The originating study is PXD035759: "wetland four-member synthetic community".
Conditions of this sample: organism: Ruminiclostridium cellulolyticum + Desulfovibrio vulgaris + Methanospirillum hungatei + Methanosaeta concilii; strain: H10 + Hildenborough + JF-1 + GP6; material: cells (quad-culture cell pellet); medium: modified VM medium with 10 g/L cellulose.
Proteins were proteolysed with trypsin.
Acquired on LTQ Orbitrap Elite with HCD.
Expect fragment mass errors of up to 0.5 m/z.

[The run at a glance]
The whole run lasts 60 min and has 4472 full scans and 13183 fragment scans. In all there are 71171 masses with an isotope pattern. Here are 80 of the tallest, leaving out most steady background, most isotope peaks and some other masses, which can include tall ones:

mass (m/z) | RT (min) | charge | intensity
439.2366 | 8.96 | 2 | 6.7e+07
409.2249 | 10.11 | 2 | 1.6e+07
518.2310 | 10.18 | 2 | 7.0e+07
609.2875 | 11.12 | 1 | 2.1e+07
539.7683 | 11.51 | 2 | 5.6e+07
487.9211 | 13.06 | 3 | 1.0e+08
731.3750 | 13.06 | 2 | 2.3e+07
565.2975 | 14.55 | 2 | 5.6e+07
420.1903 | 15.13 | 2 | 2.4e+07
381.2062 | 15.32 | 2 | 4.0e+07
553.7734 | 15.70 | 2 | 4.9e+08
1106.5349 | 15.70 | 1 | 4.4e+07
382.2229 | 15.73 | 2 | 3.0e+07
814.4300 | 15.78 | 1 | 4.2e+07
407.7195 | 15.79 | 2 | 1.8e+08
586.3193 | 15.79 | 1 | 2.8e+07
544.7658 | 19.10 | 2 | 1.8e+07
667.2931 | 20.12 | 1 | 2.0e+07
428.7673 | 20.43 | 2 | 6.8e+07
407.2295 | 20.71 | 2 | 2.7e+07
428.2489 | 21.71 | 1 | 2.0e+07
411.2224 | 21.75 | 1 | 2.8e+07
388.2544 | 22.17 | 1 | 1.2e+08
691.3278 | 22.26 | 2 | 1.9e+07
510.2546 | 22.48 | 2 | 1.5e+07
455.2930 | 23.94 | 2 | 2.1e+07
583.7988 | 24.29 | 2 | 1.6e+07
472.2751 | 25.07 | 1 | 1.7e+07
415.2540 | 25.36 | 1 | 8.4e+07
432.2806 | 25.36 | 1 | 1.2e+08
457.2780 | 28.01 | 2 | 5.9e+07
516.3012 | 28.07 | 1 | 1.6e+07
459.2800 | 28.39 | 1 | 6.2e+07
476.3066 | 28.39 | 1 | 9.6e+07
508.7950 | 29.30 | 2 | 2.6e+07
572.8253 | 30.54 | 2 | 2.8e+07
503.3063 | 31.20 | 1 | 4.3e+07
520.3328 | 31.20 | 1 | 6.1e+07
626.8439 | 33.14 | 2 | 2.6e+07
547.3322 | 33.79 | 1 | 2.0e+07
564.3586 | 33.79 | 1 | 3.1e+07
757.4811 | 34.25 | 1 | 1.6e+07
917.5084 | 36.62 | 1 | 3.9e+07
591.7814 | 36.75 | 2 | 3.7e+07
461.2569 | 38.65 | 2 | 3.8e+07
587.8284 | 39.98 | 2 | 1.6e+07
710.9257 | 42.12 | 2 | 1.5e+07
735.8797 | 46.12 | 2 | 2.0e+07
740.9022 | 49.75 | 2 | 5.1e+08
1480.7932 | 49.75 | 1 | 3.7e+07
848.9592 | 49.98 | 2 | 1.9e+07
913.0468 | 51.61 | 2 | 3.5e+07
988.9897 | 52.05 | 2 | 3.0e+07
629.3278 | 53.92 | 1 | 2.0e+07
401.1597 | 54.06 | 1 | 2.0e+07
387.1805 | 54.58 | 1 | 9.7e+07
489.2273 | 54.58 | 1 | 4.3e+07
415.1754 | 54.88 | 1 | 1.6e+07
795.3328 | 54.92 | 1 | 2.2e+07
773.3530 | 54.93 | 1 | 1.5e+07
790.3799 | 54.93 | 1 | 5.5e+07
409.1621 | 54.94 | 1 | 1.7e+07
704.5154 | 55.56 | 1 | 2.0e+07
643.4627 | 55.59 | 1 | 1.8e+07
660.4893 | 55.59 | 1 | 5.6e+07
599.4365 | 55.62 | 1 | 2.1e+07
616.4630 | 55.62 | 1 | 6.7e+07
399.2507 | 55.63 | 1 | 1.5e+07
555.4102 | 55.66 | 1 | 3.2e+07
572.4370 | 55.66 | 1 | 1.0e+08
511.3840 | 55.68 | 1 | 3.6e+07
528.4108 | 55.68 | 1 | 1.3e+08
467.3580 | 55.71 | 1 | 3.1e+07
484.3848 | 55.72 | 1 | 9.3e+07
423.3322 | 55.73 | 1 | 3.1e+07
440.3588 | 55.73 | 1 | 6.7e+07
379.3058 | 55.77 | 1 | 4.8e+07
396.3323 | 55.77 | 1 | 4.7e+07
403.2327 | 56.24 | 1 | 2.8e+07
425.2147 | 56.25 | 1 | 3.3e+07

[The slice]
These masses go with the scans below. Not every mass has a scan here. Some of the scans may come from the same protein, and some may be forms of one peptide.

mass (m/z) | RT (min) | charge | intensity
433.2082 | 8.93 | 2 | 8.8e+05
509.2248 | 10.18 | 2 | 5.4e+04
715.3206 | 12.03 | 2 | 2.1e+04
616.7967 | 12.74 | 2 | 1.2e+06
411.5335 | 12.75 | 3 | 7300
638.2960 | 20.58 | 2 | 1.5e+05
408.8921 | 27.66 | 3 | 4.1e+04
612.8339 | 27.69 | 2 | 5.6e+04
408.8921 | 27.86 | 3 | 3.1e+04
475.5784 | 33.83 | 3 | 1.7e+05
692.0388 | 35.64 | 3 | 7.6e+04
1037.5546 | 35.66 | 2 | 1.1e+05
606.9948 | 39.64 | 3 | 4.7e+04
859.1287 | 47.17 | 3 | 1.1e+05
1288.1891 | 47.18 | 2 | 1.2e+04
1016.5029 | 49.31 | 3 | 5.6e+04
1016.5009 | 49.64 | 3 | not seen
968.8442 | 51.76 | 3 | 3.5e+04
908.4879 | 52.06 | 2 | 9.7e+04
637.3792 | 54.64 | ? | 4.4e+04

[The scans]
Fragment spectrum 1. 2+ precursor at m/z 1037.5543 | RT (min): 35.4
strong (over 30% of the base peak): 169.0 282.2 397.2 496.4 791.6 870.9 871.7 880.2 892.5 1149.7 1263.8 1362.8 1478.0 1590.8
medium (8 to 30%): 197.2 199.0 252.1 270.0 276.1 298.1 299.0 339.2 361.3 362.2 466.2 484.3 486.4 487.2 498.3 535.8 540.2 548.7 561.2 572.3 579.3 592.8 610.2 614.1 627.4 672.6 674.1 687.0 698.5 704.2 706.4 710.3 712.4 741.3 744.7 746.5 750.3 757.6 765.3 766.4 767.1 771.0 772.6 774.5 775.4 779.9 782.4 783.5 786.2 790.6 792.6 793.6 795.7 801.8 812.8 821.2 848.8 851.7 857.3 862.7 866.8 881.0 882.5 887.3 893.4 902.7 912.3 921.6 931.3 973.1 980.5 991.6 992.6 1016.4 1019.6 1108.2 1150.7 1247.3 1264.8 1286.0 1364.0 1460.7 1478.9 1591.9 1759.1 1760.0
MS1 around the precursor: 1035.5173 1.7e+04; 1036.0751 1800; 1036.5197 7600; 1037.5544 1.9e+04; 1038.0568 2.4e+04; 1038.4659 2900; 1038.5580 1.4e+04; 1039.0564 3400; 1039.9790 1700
Interpretation: LTTPALDVNGTVTSTNQTIK [0.99]
Ion assignments:
b2-H2O 197.2
y3 361.3
b5-H2O 466.2
b5 484.3
b6-H2O 579.3
y6 704.2
b7 712.4
y7-NH3 774.5
y7-NH3 13C 775.4
a8 783.5
y7 791.6
y7 13C 792.6
y17++ 880.2
y8 892.5
y8 13C 893.4
y9 991.6
y9 13C 992.6
y11 1149.7
y11 13C 1150.7
y12 1263.8
y12 13C 1264.8
y13 1362.8
y13 13C 1364.0
y14 1478.0
y14 13C 1478.9
y15 1590.8
y15 13C 1591.9
y17 1759.1
y17 13C 1760.0

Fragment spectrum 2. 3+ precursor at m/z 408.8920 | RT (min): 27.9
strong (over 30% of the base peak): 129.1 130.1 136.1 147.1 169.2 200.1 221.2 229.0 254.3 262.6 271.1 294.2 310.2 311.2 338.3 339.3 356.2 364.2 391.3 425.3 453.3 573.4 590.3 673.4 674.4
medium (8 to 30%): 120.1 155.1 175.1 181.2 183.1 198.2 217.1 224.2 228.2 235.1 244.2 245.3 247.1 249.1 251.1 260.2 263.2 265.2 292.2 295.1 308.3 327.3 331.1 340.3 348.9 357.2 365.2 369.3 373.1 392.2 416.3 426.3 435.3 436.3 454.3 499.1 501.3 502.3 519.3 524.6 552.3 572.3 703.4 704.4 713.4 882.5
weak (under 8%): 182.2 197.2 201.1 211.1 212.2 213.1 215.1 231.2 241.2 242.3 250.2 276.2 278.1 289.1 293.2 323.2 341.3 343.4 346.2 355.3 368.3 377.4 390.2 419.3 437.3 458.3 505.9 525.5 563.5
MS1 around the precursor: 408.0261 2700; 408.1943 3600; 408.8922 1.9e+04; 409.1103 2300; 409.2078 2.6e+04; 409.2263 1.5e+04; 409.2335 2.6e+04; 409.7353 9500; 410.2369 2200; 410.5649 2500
Interpretation: KLNPVTFDYK [0.99]
Ion assignments:
F immonium 120.1
y1-H2O 129.1
Y immonium 136.1
y1 147.1
b2-H2O 224.2
b2 242.3
y2-H2O 292.2
y2 310.2
b6++ 327.3
b3-NH3 339.3
b3 356.2
b3 13C 357.2
y3 425.3
y3 13C 426.3
y7++ or b4-H2O 435.3
b4-NH3 436.3
b4-NH3 13C 437.3
b4 453.3
b4 13C 454.3
b8++ 458.3
b5 552.3
y4 572.3
y5 673.4
y5 13C 674.4

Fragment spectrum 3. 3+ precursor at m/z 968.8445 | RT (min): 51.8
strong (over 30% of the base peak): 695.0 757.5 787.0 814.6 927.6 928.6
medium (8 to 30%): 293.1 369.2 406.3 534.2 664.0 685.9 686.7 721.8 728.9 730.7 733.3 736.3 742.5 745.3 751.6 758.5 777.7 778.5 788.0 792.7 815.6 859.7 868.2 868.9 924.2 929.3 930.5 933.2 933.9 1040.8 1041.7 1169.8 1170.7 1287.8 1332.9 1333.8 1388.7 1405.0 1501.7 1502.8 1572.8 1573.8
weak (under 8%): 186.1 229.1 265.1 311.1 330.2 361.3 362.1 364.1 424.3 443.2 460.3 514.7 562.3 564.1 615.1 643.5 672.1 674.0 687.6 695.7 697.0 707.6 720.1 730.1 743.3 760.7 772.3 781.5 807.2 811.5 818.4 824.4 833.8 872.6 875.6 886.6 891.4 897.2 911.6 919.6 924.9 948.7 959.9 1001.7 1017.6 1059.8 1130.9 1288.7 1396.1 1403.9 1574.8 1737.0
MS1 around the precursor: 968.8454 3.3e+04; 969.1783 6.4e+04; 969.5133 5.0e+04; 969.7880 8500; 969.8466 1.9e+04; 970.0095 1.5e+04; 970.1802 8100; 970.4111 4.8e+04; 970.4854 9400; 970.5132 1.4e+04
Interpretation: DITLEDTRNDNTLAYEIIGPVTVTLK [0.99]
Ion assignments:
b2 229.1
b3 330.2
y3 361.3
y4 460.3
y6-NH3 643.5
b12++ 695.0
b13-H2O++ 742.5
b13++ 751.6
y7 757.5
b14++ 787.0
y8 814.6
y8 13C 815.6
y17++ or b16-H2O++ 924.2
y9 927.6
y9 13C 928.6
y25+++ 930.5
b16++ 933.2
y10 1040.8
y10 13C 1041.7
y11 1169.8
y11 13C 1170.7
b11 1287.8
b11 13C 1288.7
y12 1332.9
y12 13C 1333.8
b12 1388.7
y13 1403.9
b13 1501.7
b13 13C 1502.8
b14 1572.8

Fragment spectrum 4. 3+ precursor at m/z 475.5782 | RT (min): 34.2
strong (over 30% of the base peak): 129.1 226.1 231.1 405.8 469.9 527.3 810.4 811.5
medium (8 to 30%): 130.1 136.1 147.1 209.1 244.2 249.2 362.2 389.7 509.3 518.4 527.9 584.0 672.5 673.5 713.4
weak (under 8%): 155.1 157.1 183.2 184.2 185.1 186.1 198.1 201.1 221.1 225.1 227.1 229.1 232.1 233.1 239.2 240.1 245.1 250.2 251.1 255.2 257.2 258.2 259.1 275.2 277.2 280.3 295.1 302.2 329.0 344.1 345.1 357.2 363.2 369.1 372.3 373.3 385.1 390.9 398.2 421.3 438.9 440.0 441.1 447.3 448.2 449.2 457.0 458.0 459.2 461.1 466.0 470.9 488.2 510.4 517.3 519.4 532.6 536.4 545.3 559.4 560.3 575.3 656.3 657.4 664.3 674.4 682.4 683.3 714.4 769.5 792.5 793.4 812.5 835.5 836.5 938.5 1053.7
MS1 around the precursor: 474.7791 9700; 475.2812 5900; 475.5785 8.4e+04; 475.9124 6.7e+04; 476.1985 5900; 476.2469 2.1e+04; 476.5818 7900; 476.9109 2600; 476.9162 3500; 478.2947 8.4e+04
Interpretation: no confident match

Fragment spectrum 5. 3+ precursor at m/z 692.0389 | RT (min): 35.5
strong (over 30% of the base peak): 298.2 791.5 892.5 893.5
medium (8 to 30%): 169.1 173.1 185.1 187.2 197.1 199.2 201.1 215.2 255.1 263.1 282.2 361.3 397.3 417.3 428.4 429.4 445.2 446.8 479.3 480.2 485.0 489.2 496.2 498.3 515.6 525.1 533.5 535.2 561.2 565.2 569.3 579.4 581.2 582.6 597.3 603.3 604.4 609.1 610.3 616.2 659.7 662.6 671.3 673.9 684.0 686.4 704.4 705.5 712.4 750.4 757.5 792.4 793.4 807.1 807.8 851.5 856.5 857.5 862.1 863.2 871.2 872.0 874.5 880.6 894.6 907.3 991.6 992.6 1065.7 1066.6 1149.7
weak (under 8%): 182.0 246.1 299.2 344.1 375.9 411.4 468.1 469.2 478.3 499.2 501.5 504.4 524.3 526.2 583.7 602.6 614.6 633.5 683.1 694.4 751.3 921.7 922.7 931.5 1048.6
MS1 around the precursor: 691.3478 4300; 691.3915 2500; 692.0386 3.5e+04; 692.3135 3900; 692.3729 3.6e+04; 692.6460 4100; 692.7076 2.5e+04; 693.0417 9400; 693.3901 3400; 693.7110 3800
The same neutral mass as scan 1, at another charge and at about the same time. Shared peaks include that scan's b7, y3, y6, y7, y8, y9 and y11.
Interpretation: LTTPALDVNGTVTSTNQTIK [0.99]
Ion assignments:
a2 187.2
b2-H2O 197.1
b2 215.2
b3-H2O 298.2
y3 361.3
y8++ 446.8
y4 489.2
b6-H2O 579.4
y5 603.3
y5 13C 604.4
b13-H2O++ 633.5
b7-H2O 694.4
y6 704.4
y6 13C 705.5
b7 712.4
y7 791.5
y7 13C 792.4
y8-H2O 874.5
y8 892.5
y8 13C 893.5
y18-H2O++ 921.7
y9 991.6
y9 13C 992.6
y11 1149.7

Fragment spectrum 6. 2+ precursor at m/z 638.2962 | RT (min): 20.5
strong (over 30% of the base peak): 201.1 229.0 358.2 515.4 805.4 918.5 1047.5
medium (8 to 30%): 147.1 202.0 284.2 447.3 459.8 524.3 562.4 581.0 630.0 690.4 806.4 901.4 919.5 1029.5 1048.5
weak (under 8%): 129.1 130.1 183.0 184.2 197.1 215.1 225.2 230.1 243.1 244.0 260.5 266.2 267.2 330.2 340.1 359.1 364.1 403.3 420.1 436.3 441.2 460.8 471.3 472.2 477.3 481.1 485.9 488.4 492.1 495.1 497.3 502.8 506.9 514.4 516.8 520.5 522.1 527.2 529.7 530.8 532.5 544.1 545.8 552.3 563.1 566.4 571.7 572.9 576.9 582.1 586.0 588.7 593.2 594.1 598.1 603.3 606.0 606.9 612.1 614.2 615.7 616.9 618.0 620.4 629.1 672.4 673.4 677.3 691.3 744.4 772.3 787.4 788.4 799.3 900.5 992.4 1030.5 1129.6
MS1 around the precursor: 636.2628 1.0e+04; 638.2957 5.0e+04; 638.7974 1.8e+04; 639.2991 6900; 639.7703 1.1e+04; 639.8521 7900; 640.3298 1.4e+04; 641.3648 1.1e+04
Interpretation: DLELDQDYHK [0.99]
Ion assignments:
y1-H2O 129.1
y1 147.1
a2 201.1
b2 229.0
y2-H2O 266.2
y2 284.2
a3 330.2
b3-H2O 340.1
b3 358.2
b3 13C 359.1
y3 447.3
y7++ 459.8
b4 471.3
y8-H2O++ 515.4
y8++ 524.3
y4 562.4
y9++ 581.0
y5-H2O 672.4
y5 690.4
y5 13C 691.3
y6-H2O 787.4
y6 805.4
y6 13C 806.4
y7-H2O 900.5
y7-NH3 901.4
y7 918.5
y7 13C 919.5
b8 992.4
y8-H2O 1029.5
y8 1047.5
y8 13C 1048.5
b9 1129.6

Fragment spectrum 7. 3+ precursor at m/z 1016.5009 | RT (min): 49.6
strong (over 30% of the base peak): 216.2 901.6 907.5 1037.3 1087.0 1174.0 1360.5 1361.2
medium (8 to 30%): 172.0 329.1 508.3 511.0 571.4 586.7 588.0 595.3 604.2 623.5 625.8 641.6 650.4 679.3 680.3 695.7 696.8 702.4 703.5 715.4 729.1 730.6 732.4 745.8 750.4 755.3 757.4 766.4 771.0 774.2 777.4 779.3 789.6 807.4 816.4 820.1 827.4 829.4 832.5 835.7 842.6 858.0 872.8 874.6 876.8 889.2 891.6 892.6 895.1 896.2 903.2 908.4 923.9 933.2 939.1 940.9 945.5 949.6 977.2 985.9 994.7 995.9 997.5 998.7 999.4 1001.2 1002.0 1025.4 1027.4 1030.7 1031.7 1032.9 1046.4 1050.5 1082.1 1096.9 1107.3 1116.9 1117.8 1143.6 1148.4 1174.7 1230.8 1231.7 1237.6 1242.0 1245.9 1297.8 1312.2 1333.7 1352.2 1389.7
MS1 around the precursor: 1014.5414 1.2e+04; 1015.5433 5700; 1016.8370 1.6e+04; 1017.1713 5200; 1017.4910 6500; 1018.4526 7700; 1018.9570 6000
Interpretation: TNLPYINGLSDQTLGQSDGLEVHSPYTK [0.90]
Ion assignments:
b2 216.2
b3 329.1
y4 508.3
b5-H2O 571.4
y5 595.3
b6 702.4
y6-NH3 715.4
y6 732.4
b7 816.4
y25+++ 907.5
y19++ 1031.7
y21++ 1116.9
y22++ 1174.0
y25++ 1360.5

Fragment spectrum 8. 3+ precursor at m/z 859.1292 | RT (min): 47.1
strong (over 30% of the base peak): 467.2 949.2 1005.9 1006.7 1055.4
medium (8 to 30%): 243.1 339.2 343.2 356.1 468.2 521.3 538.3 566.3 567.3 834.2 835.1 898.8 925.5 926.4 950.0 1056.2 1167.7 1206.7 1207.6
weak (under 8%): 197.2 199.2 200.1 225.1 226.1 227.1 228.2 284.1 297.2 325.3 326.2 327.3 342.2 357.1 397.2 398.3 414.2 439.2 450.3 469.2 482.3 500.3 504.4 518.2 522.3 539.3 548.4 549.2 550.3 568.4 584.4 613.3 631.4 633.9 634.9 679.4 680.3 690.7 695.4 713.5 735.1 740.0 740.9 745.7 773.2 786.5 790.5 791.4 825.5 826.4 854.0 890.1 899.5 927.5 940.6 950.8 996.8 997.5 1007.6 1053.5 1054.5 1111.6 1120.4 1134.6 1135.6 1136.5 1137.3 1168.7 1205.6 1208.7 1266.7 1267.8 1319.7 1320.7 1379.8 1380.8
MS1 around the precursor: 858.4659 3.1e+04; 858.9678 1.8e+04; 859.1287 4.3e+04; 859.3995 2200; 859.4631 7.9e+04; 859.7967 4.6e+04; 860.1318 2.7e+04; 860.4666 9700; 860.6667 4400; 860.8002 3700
Interpretation: [Gln->pyro-Glu]-QINQVITESTVIVNKPDNGQAPVK [0.99]
Ion assignments:
a2 197.2
b2 225.1
y3-H2O 325.3
b3 339.2
y3 343.2
y4 414.2
b4 467.2
b4 13C 468.2
a5 538.3
b5 566.3
b5 13C 567.3
y12++ 633.9
b6 679.4
b6 13C 680.3
y7-H2O 695.4
y7 713.5
y14++ 740.0
y15++ 790.5
y16++ 834.2
y17++ 898.8
y9 925.5
y9 13C 926.4
y18++ 949.2
y19++ 1005.9
y10 1053.5
y10 13C 1054.5
y20++ 1055.4
y11 1167.7
y12 1266.7
y12 13C 1267.8
y13 1379.8
y13 13C 1380.8

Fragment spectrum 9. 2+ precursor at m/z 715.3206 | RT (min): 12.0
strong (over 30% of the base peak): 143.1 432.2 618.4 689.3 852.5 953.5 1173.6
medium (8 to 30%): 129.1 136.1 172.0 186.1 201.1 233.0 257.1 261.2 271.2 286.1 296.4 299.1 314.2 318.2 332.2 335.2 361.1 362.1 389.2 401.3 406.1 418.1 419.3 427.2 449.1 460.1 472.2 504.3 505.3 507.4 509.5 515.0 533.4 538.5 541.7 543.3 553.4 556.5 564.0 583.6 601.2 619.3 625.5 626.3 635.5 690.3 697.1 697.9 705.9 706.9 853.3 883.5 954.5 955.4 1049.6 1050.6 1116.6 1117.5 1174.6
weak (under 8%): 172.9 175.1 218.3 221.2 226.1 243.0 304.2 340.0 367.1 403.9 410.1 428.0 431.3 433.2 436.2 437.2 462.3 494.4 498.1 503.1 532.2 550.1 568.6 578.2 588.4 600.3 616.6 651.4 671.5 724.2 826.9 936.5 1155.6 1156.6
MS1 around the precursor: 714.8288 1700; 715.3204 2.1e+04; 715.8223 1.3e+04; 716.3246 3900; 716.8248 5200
Interpretation: AANGYTYANGDNAK [0.99]
Ion assignments:
Y immonium 136.1
b2 143.1
y2 218.3
b3 257.1
b4 314.2
y3 332.2
y5 504.3
y5 13C 505.3
y6-H2O 600.3
y6 618.4
y6 13C 619.3
y7 689.3
y7 13C 690.3
y8 852.5
y8 13C 853.3
y9-NH3 936.5
y9 953.5
y9 13C 954.5
y10 1116.6
y10 13C 1117.5
y11-H2O 1155.6
y11-NH3 1156.6
y11 1173.6
y11 13C 1174.6

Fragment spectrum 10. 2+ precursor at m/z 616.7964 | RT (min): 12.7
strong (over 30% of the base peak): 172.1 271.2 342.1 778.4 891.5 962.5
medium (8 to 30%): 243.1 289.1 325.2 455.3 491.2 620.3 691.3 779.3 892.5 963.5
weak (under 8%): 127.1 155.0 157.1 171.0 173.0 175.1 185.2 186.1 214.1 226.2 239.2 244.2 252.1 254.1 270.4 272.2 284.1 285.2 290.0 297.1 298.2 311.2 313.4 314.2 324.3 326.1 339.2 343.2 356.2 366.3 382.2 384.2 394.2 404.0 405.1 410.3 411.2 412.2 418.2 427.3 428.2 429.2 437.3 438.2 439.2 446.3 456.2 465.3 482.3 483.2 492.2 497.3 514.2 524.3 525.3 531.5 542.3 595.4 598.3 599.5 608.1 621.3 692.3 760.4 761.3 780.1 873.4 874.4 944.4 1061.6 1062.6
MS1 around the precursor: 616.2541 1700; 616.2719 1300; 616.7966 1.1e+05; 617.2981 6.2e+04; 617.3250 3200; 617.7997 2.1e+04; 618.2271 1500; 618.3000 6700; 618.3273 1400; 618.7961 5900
Interpretation: GNVAISAESDNR [0.99]
Ion assignments:
b2-NH3 155.0
b2 172.1
y1 175.1
a3 243.1
b3-NH3 254.1
b3 271.2
y2 289.1
a4 314.2
b4-NH3 325.2
b4 342.1
a5 427.3
b5-NH3 438.2
b5-NH3 13C 439.2
y8++ 446.3
b5 455.3
b5 13C 456.2
y4 491.2
y4 13C 492.2
b6-NH3 525.3
b6 542.3
y5 620.3
y5 13C 621.3
y6 691.3
y6 13C 692.3
y7-H2O 760.4
y7 778.4
y7 13C 779.3
y8-H2O 873.4
y8 891.5
y8 13C 892.5
y9 962.5
y9 13C 963.5
y10 1061.6
y10 13C 1062.6

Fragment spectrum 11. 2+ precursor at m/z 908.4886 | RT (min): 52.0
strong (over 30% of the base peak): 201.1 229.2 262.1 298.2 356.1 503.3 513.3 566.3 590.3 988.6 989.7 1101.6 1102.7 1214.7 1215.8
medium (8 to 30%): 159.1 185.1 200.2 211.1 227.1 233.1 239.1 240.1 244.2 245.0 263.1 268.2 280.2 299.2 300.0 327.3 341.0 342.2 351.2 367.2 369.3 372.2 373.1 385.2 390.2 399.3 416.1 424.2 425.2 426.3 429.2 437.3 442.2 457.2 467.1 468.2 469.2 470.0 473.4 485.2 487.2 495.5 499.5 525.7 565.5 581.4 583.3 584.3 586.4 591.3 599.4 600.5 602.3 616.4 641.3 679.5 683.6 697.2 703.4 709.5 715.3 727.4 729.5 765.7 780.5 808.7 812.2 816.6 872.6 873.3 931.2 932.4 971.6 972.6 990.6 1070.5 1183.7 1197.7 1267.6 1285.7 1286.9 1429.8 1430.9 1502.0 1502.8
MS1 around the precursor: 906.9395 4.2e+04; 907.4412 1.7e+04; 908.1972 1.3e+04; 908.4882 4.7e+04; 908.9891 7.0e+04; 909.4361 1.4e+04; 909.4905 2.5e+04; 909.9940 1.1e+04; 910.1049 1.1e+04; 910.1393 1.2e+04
Interpretation: EVSAGSALIGDILSLQKD [0.99]
Ion assignments:
a2 201.1
b2-H2O 211.1
b2 229.2
y2-H2O 244.2
y2 262.1
b3-H2O 298.2
b4-H2O 369.3
y3-H2O 372.2
y3 390.2
y4 503.3
b6-H2O 513.3
b7-H2O 584.3
y5 590.3
y5 13C 591.3
b7 602.3
y6 703.4
b8 715.3
y7 816.6
y9 988.6
y9 13C 989.7
y10 1101.6
y11-NH3 1197.7
y11 1214.7
y12 1285.7
y14 1429.8
y14 13C 1430.9

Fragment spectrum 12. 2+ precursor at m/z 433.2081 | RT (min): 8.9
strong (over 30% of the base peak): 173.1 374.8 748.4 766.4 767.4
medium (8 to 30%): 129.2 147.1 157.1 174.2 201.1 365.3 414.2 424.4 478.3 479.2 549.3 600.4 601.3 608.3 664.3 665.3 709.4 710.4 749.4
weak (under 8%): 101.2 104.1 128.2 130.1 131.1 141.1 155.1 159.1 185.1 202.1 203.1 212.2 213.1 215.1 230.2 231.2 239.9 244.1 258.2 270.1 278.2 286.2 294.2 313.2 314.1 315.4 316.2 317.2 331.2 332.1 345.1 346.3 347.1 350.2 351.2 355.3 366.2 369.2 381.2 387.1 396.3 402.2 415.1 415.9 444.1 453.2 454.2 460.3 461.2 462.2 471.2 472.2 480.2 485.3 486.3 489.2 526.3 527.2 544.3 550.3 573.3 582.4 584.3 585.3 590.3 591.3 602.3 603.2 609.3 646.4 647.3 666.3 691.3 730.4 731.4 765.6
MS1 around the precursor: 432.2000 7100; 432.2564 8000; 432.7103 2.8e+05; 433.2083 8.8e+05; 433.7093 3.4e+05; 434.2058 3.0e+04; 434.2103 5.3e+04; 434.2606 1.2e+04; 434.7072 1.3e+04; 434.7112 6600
Interpretation: VGTENSMK [0.99]
Ion assignments:
M immonium 104.1
a2 or y1-H2O 129.2
y1 147.1
b2 157.1
y2 278.2
y3 365.3
y3 13C 366.2
y7-H2O++ 374.8
b4 387.1
precursor-H2O++ 424.4
y4-NH3 462.2
y4 479.2
y4 13C 480.2
y5-H2O 590.3
y5 608.3
y5 13C 609.3
y6 709.4
y6 13C 710.4
y7 766.4
y7 13C 767.4

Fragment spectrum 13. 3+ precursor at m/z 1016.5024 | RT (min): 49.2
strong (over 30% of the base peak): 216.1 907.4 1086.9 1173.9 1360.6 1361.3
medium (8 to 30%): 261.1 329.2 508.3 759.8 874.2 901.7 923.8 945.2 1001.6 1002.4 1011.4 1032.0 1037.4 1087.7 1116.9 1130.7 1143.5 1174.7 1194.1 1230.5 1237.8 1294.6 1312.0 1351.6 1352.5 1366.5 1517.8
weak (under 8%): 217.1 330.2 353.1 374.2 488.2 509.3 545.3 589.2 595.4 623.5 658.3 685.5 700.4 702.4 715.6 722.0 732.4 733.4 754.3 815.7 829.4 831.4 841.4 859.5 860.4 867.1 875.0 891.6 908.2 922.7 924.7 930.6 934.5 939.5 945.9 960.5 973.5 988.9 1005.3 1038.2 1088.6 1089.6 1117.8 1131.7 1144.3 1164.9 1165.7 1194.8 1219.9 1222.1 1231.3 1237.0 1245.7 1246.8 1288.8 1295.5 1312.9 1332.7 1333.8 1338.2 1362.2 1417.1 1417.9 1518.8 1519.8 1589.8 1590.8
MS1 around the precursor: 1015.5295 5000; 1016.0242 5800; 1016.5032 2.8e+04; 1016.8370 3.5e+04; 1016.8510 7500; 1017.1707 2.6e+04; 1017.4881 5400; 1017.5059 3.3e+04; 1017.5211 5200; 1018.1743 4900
The same precursor as scan 7 and at about the same time. Shared peaks include scan 7's y4, y5, y6, y19++, y21++, y22++, y25++ and y25+++.
Interpretation: TNLPYINGLSDQTLGQSDGLEVHSPYTK [0.99]
Ion assignments:
b2 216.1
b3 329.2
y4 508.3
y4 13C 509.3
b5 589.2
y5 595.4
b6 702.4
y6 732.4
y14++ 759.8
y7 831.4
y25+++ 907.4
y17++ 930.6
y26+++ 945.2
y8 960.5
y19++ 1032.0
y21++ 1116.9
y10 1130.7
y10 13C 1131.7
y22++ 1173.9
y23++ 1230.5
y11 1245.7
y11 13C 1246.8
y24++ 1312.0
y12 1332.7
y25-NH3++ or y25-H2O++ 1351.6
y25++ 1360.6
y14 1517.8
y14 13C 1518.8

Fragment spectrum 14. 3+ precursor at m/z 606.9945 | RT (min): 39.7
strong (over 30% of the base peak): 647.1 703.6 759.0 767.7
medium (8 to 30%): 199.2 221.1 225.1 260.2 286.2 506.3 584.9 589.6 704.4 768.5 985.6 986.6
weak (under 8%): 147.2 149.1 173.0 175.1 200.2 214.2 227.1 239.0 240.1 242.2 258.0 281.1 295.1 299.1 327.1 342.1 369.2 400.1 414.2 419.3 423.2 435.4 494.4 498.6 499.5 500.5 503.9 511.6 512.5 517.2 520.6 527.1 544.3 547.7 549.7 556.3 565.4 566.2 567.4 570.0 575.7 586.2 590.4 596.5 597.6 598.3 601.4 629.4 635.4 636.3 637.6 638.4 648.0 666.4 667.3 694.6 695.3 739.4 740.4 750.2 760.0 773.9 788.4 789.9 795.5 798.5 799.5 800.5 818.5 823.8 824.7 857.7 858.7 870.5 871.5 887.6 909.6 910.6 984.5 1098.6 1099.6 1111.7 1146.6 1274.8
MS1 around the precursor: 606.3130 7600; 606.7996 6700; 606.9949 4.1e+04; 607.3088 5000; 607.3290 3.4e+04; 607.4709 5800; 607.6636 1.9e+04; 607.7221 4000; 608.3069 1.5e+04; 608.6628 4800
Interpretation: DGIQINRLNETAAYLK [0.99]
Ion assignments:
y1 147.2
b2 173.0
y2 260.2
b3 286.2
b4 414.2
y3 423.2
y4 494.4
y13-H2O+++ 506.3
y5 565.4
y10++ 589.6
y11++ 647.1
y6 666.4
y12++ 703.6
y13++ 767.7
y7 795.5
y8 909.6

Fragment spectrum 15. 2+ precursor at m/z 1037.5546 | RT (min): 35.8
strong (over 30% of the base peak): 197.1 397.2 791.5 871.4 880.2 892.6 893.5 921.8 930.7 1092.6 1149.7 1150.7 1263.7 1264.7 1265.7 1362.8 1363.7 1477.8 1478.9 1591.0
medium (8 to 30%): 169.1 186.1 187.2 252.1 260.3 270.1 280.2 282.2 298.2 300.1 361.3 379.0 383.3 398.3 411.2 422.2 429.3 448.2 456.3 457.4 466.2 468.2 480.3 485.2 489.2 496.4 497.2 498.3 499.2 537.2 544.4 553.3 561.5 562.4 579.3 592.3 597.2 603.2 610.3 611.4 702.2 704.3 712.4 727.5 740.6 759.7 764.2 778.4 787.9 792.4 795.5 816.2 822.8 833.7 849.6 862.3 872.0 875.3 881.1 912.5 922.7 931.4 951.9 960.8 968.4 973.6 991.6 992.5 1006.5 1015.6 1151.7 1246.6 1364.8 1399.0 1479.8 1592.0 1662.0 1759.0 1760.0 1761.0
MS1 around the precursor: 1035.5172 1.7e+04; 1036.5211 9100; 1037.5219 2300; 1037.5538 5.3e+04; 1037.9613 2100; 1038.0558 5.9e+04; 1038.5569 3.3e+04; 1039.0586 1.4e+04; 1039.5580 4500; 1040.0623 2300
The same neutral mass as scan 5, in a different charge state and at about the same time. The peaks in common include that scan's b7, y3, y4, y7, y8, y9 and y11.
Interpretation: LTTPALDVNGTVTSTNQTIK [0.99]
Ion assignments:
a2 187.2
y2 260.3
b3-H2O 298.2
y3 361.3
a5 456.3
y4 489.2
b6-H2O 579.3
b7 712.4
y7 791.5
y7 13C 792.4
y17++ 880.2
y8 892.6
y8 13C 893.5
y18++ 930.7
y9-H2O 973.6
y9 991.6
y10 1092.6
y11 1149.7
y11 13C 1150.7
y12 1263.7
y12 13C 1264.7
y13 1362.8
y13 13C 1363.7
y14 1477.8
y14 13C 1478.9
y15 1591.0
y15 13C 1592.0
y16 1662.0
y17 1759.0
y17 13C 1760.0

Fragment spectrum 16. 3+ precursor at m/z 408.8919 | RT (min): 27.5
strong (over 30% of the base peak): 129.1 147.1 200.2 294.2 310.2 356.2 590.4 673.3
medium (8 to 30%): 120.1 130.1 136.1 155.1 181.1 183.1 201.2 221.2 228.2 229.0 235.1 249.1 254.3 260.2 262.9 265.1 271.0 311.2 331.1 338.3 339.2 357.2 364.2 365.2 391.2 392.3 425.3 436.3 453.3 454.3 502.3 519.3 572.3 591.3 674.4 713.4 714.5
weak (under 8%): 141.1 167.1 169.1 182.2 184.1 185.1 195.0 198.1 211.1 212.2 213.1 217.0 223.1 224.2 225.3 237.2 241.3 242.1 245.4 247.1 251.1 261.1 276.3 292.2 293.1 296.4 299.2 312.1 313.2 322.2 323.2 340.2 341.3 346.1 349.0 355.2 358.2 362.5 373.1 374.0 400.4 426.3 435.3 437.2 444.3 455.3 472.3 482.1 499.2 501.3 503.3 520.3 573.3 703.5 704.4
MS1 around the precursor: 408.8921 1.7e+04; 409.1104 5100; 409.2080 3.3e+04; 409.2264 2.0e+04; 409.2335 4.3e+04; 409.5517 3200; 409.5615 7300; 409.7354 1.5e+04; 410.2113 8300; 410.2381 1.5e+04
Same precursor as scan 2 and at about the same time. Shared peaks include scan 2's b2, b3, b4, y1, y2, y4 and y5.
Interpretation: KLNPVTFDYK [0.99]
Ion assignments:
F immonium 120.1
y1-H2O 129.1
Y immonium 136.1
y1 147.1
b2 242.1
y2 310.2
b3-H2O 338.3
b3-NH3 339.2
b3 356.2
y3 or a4 425.3
b4-NH3 436.3
b4 453.3
b4 13C 454.3
y4 572.3
y5 673.3
y5 13C 674.4

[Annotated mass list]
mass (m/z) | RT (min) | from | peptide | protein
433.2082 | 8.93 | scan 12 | VGTENSMK | Peptidase S74 domain-containing protein (B8I245)
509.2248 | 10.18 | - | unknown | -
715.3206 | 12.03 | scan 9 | AANGYTYANGDNAK | Glucanase (B8I7V9)
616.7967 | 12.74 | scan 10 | GNVAISAESDNR | Peptidase S74 domain-containing protein (B8I245)
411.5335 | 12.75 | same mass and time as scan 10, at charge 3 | GNVAISAESDNR | Peptidase S74 domain-containing protein (B8I245)
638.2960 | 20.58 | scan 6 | DLELDQDYHK | Peptidase S74 domain-containing protein (B8I245)
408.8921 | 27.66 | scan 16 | KLNPVTFDYK | Peptidase S74 domain-containing protein (B8I245)
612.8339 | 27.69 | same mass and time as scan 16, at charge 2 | KLNPVTFDYK | Peptidase S74 domain-containing protein (B8I245)
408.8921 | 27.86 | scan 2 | KLNPVTFDYK | Peptidase S74 domain-containing protein (B8I245)
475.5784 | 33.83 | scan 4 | unknown | -
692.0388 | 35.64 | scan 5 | LTTPALDVNGTVTSTNQTIK | Peptidase S74 domain-containing protein (B8I245)
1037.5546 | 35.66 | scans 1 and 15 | LTTPALDVNGTVTSTNQTIK | Peptidase S74 domain-containing protein (B8I245)
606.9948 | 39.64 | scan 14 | DGIQINRLNETAAYLK | Peptidase S74 domain-containing protein (B8I245)
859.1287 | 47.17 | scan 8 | [Gln->pyro-Glu]-QINQVITESTVIVNKPDNGQAPVK | Peptidase S74 domain-containing protein (B8I245)
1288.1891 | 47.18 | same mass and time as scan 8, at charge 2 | [Gln->pyro-Glu]-QINQVITESTVIVNKPDNGQAPVK | Peptidase S74 domain-containing protein (B8I245)
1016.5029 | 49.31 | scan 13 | TNLPYINGLSDQTLGQSDGLEVHSPYTK | Peptidase S74 domain-containing protein (B8I245)
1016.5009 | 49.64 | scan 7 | TNLPYINGLSDQTLGQSDGLEVHSPYTK | Peptidase S74 domain-containing protein (B8I245)
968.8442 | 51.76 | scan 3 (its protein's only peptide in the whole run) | DITLEDTRNDNTLAYEIIGPVTVTLK | YbbR family protein (B8I0I4) (rests on one peptide)
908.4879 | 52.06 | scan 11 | EVSAGSALIGDILSLQKD | Peptidase S74 domain-containing protein (B8I245)
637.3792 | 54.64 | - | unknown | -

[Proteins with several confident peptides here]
- Scans 1, 2, 5, 6, 7, 8, 10, 11, 12, 13, 14, 15 and 16: 9 peptides of Peptidase S74 domain-containing protein (Ccel_1519, B8I245). These scans cover residues 20-29, 205-232, 532-555, 732-739, 770-781, 1042-1074, 1520-1539 and 1833-1842 of its 1910 residues.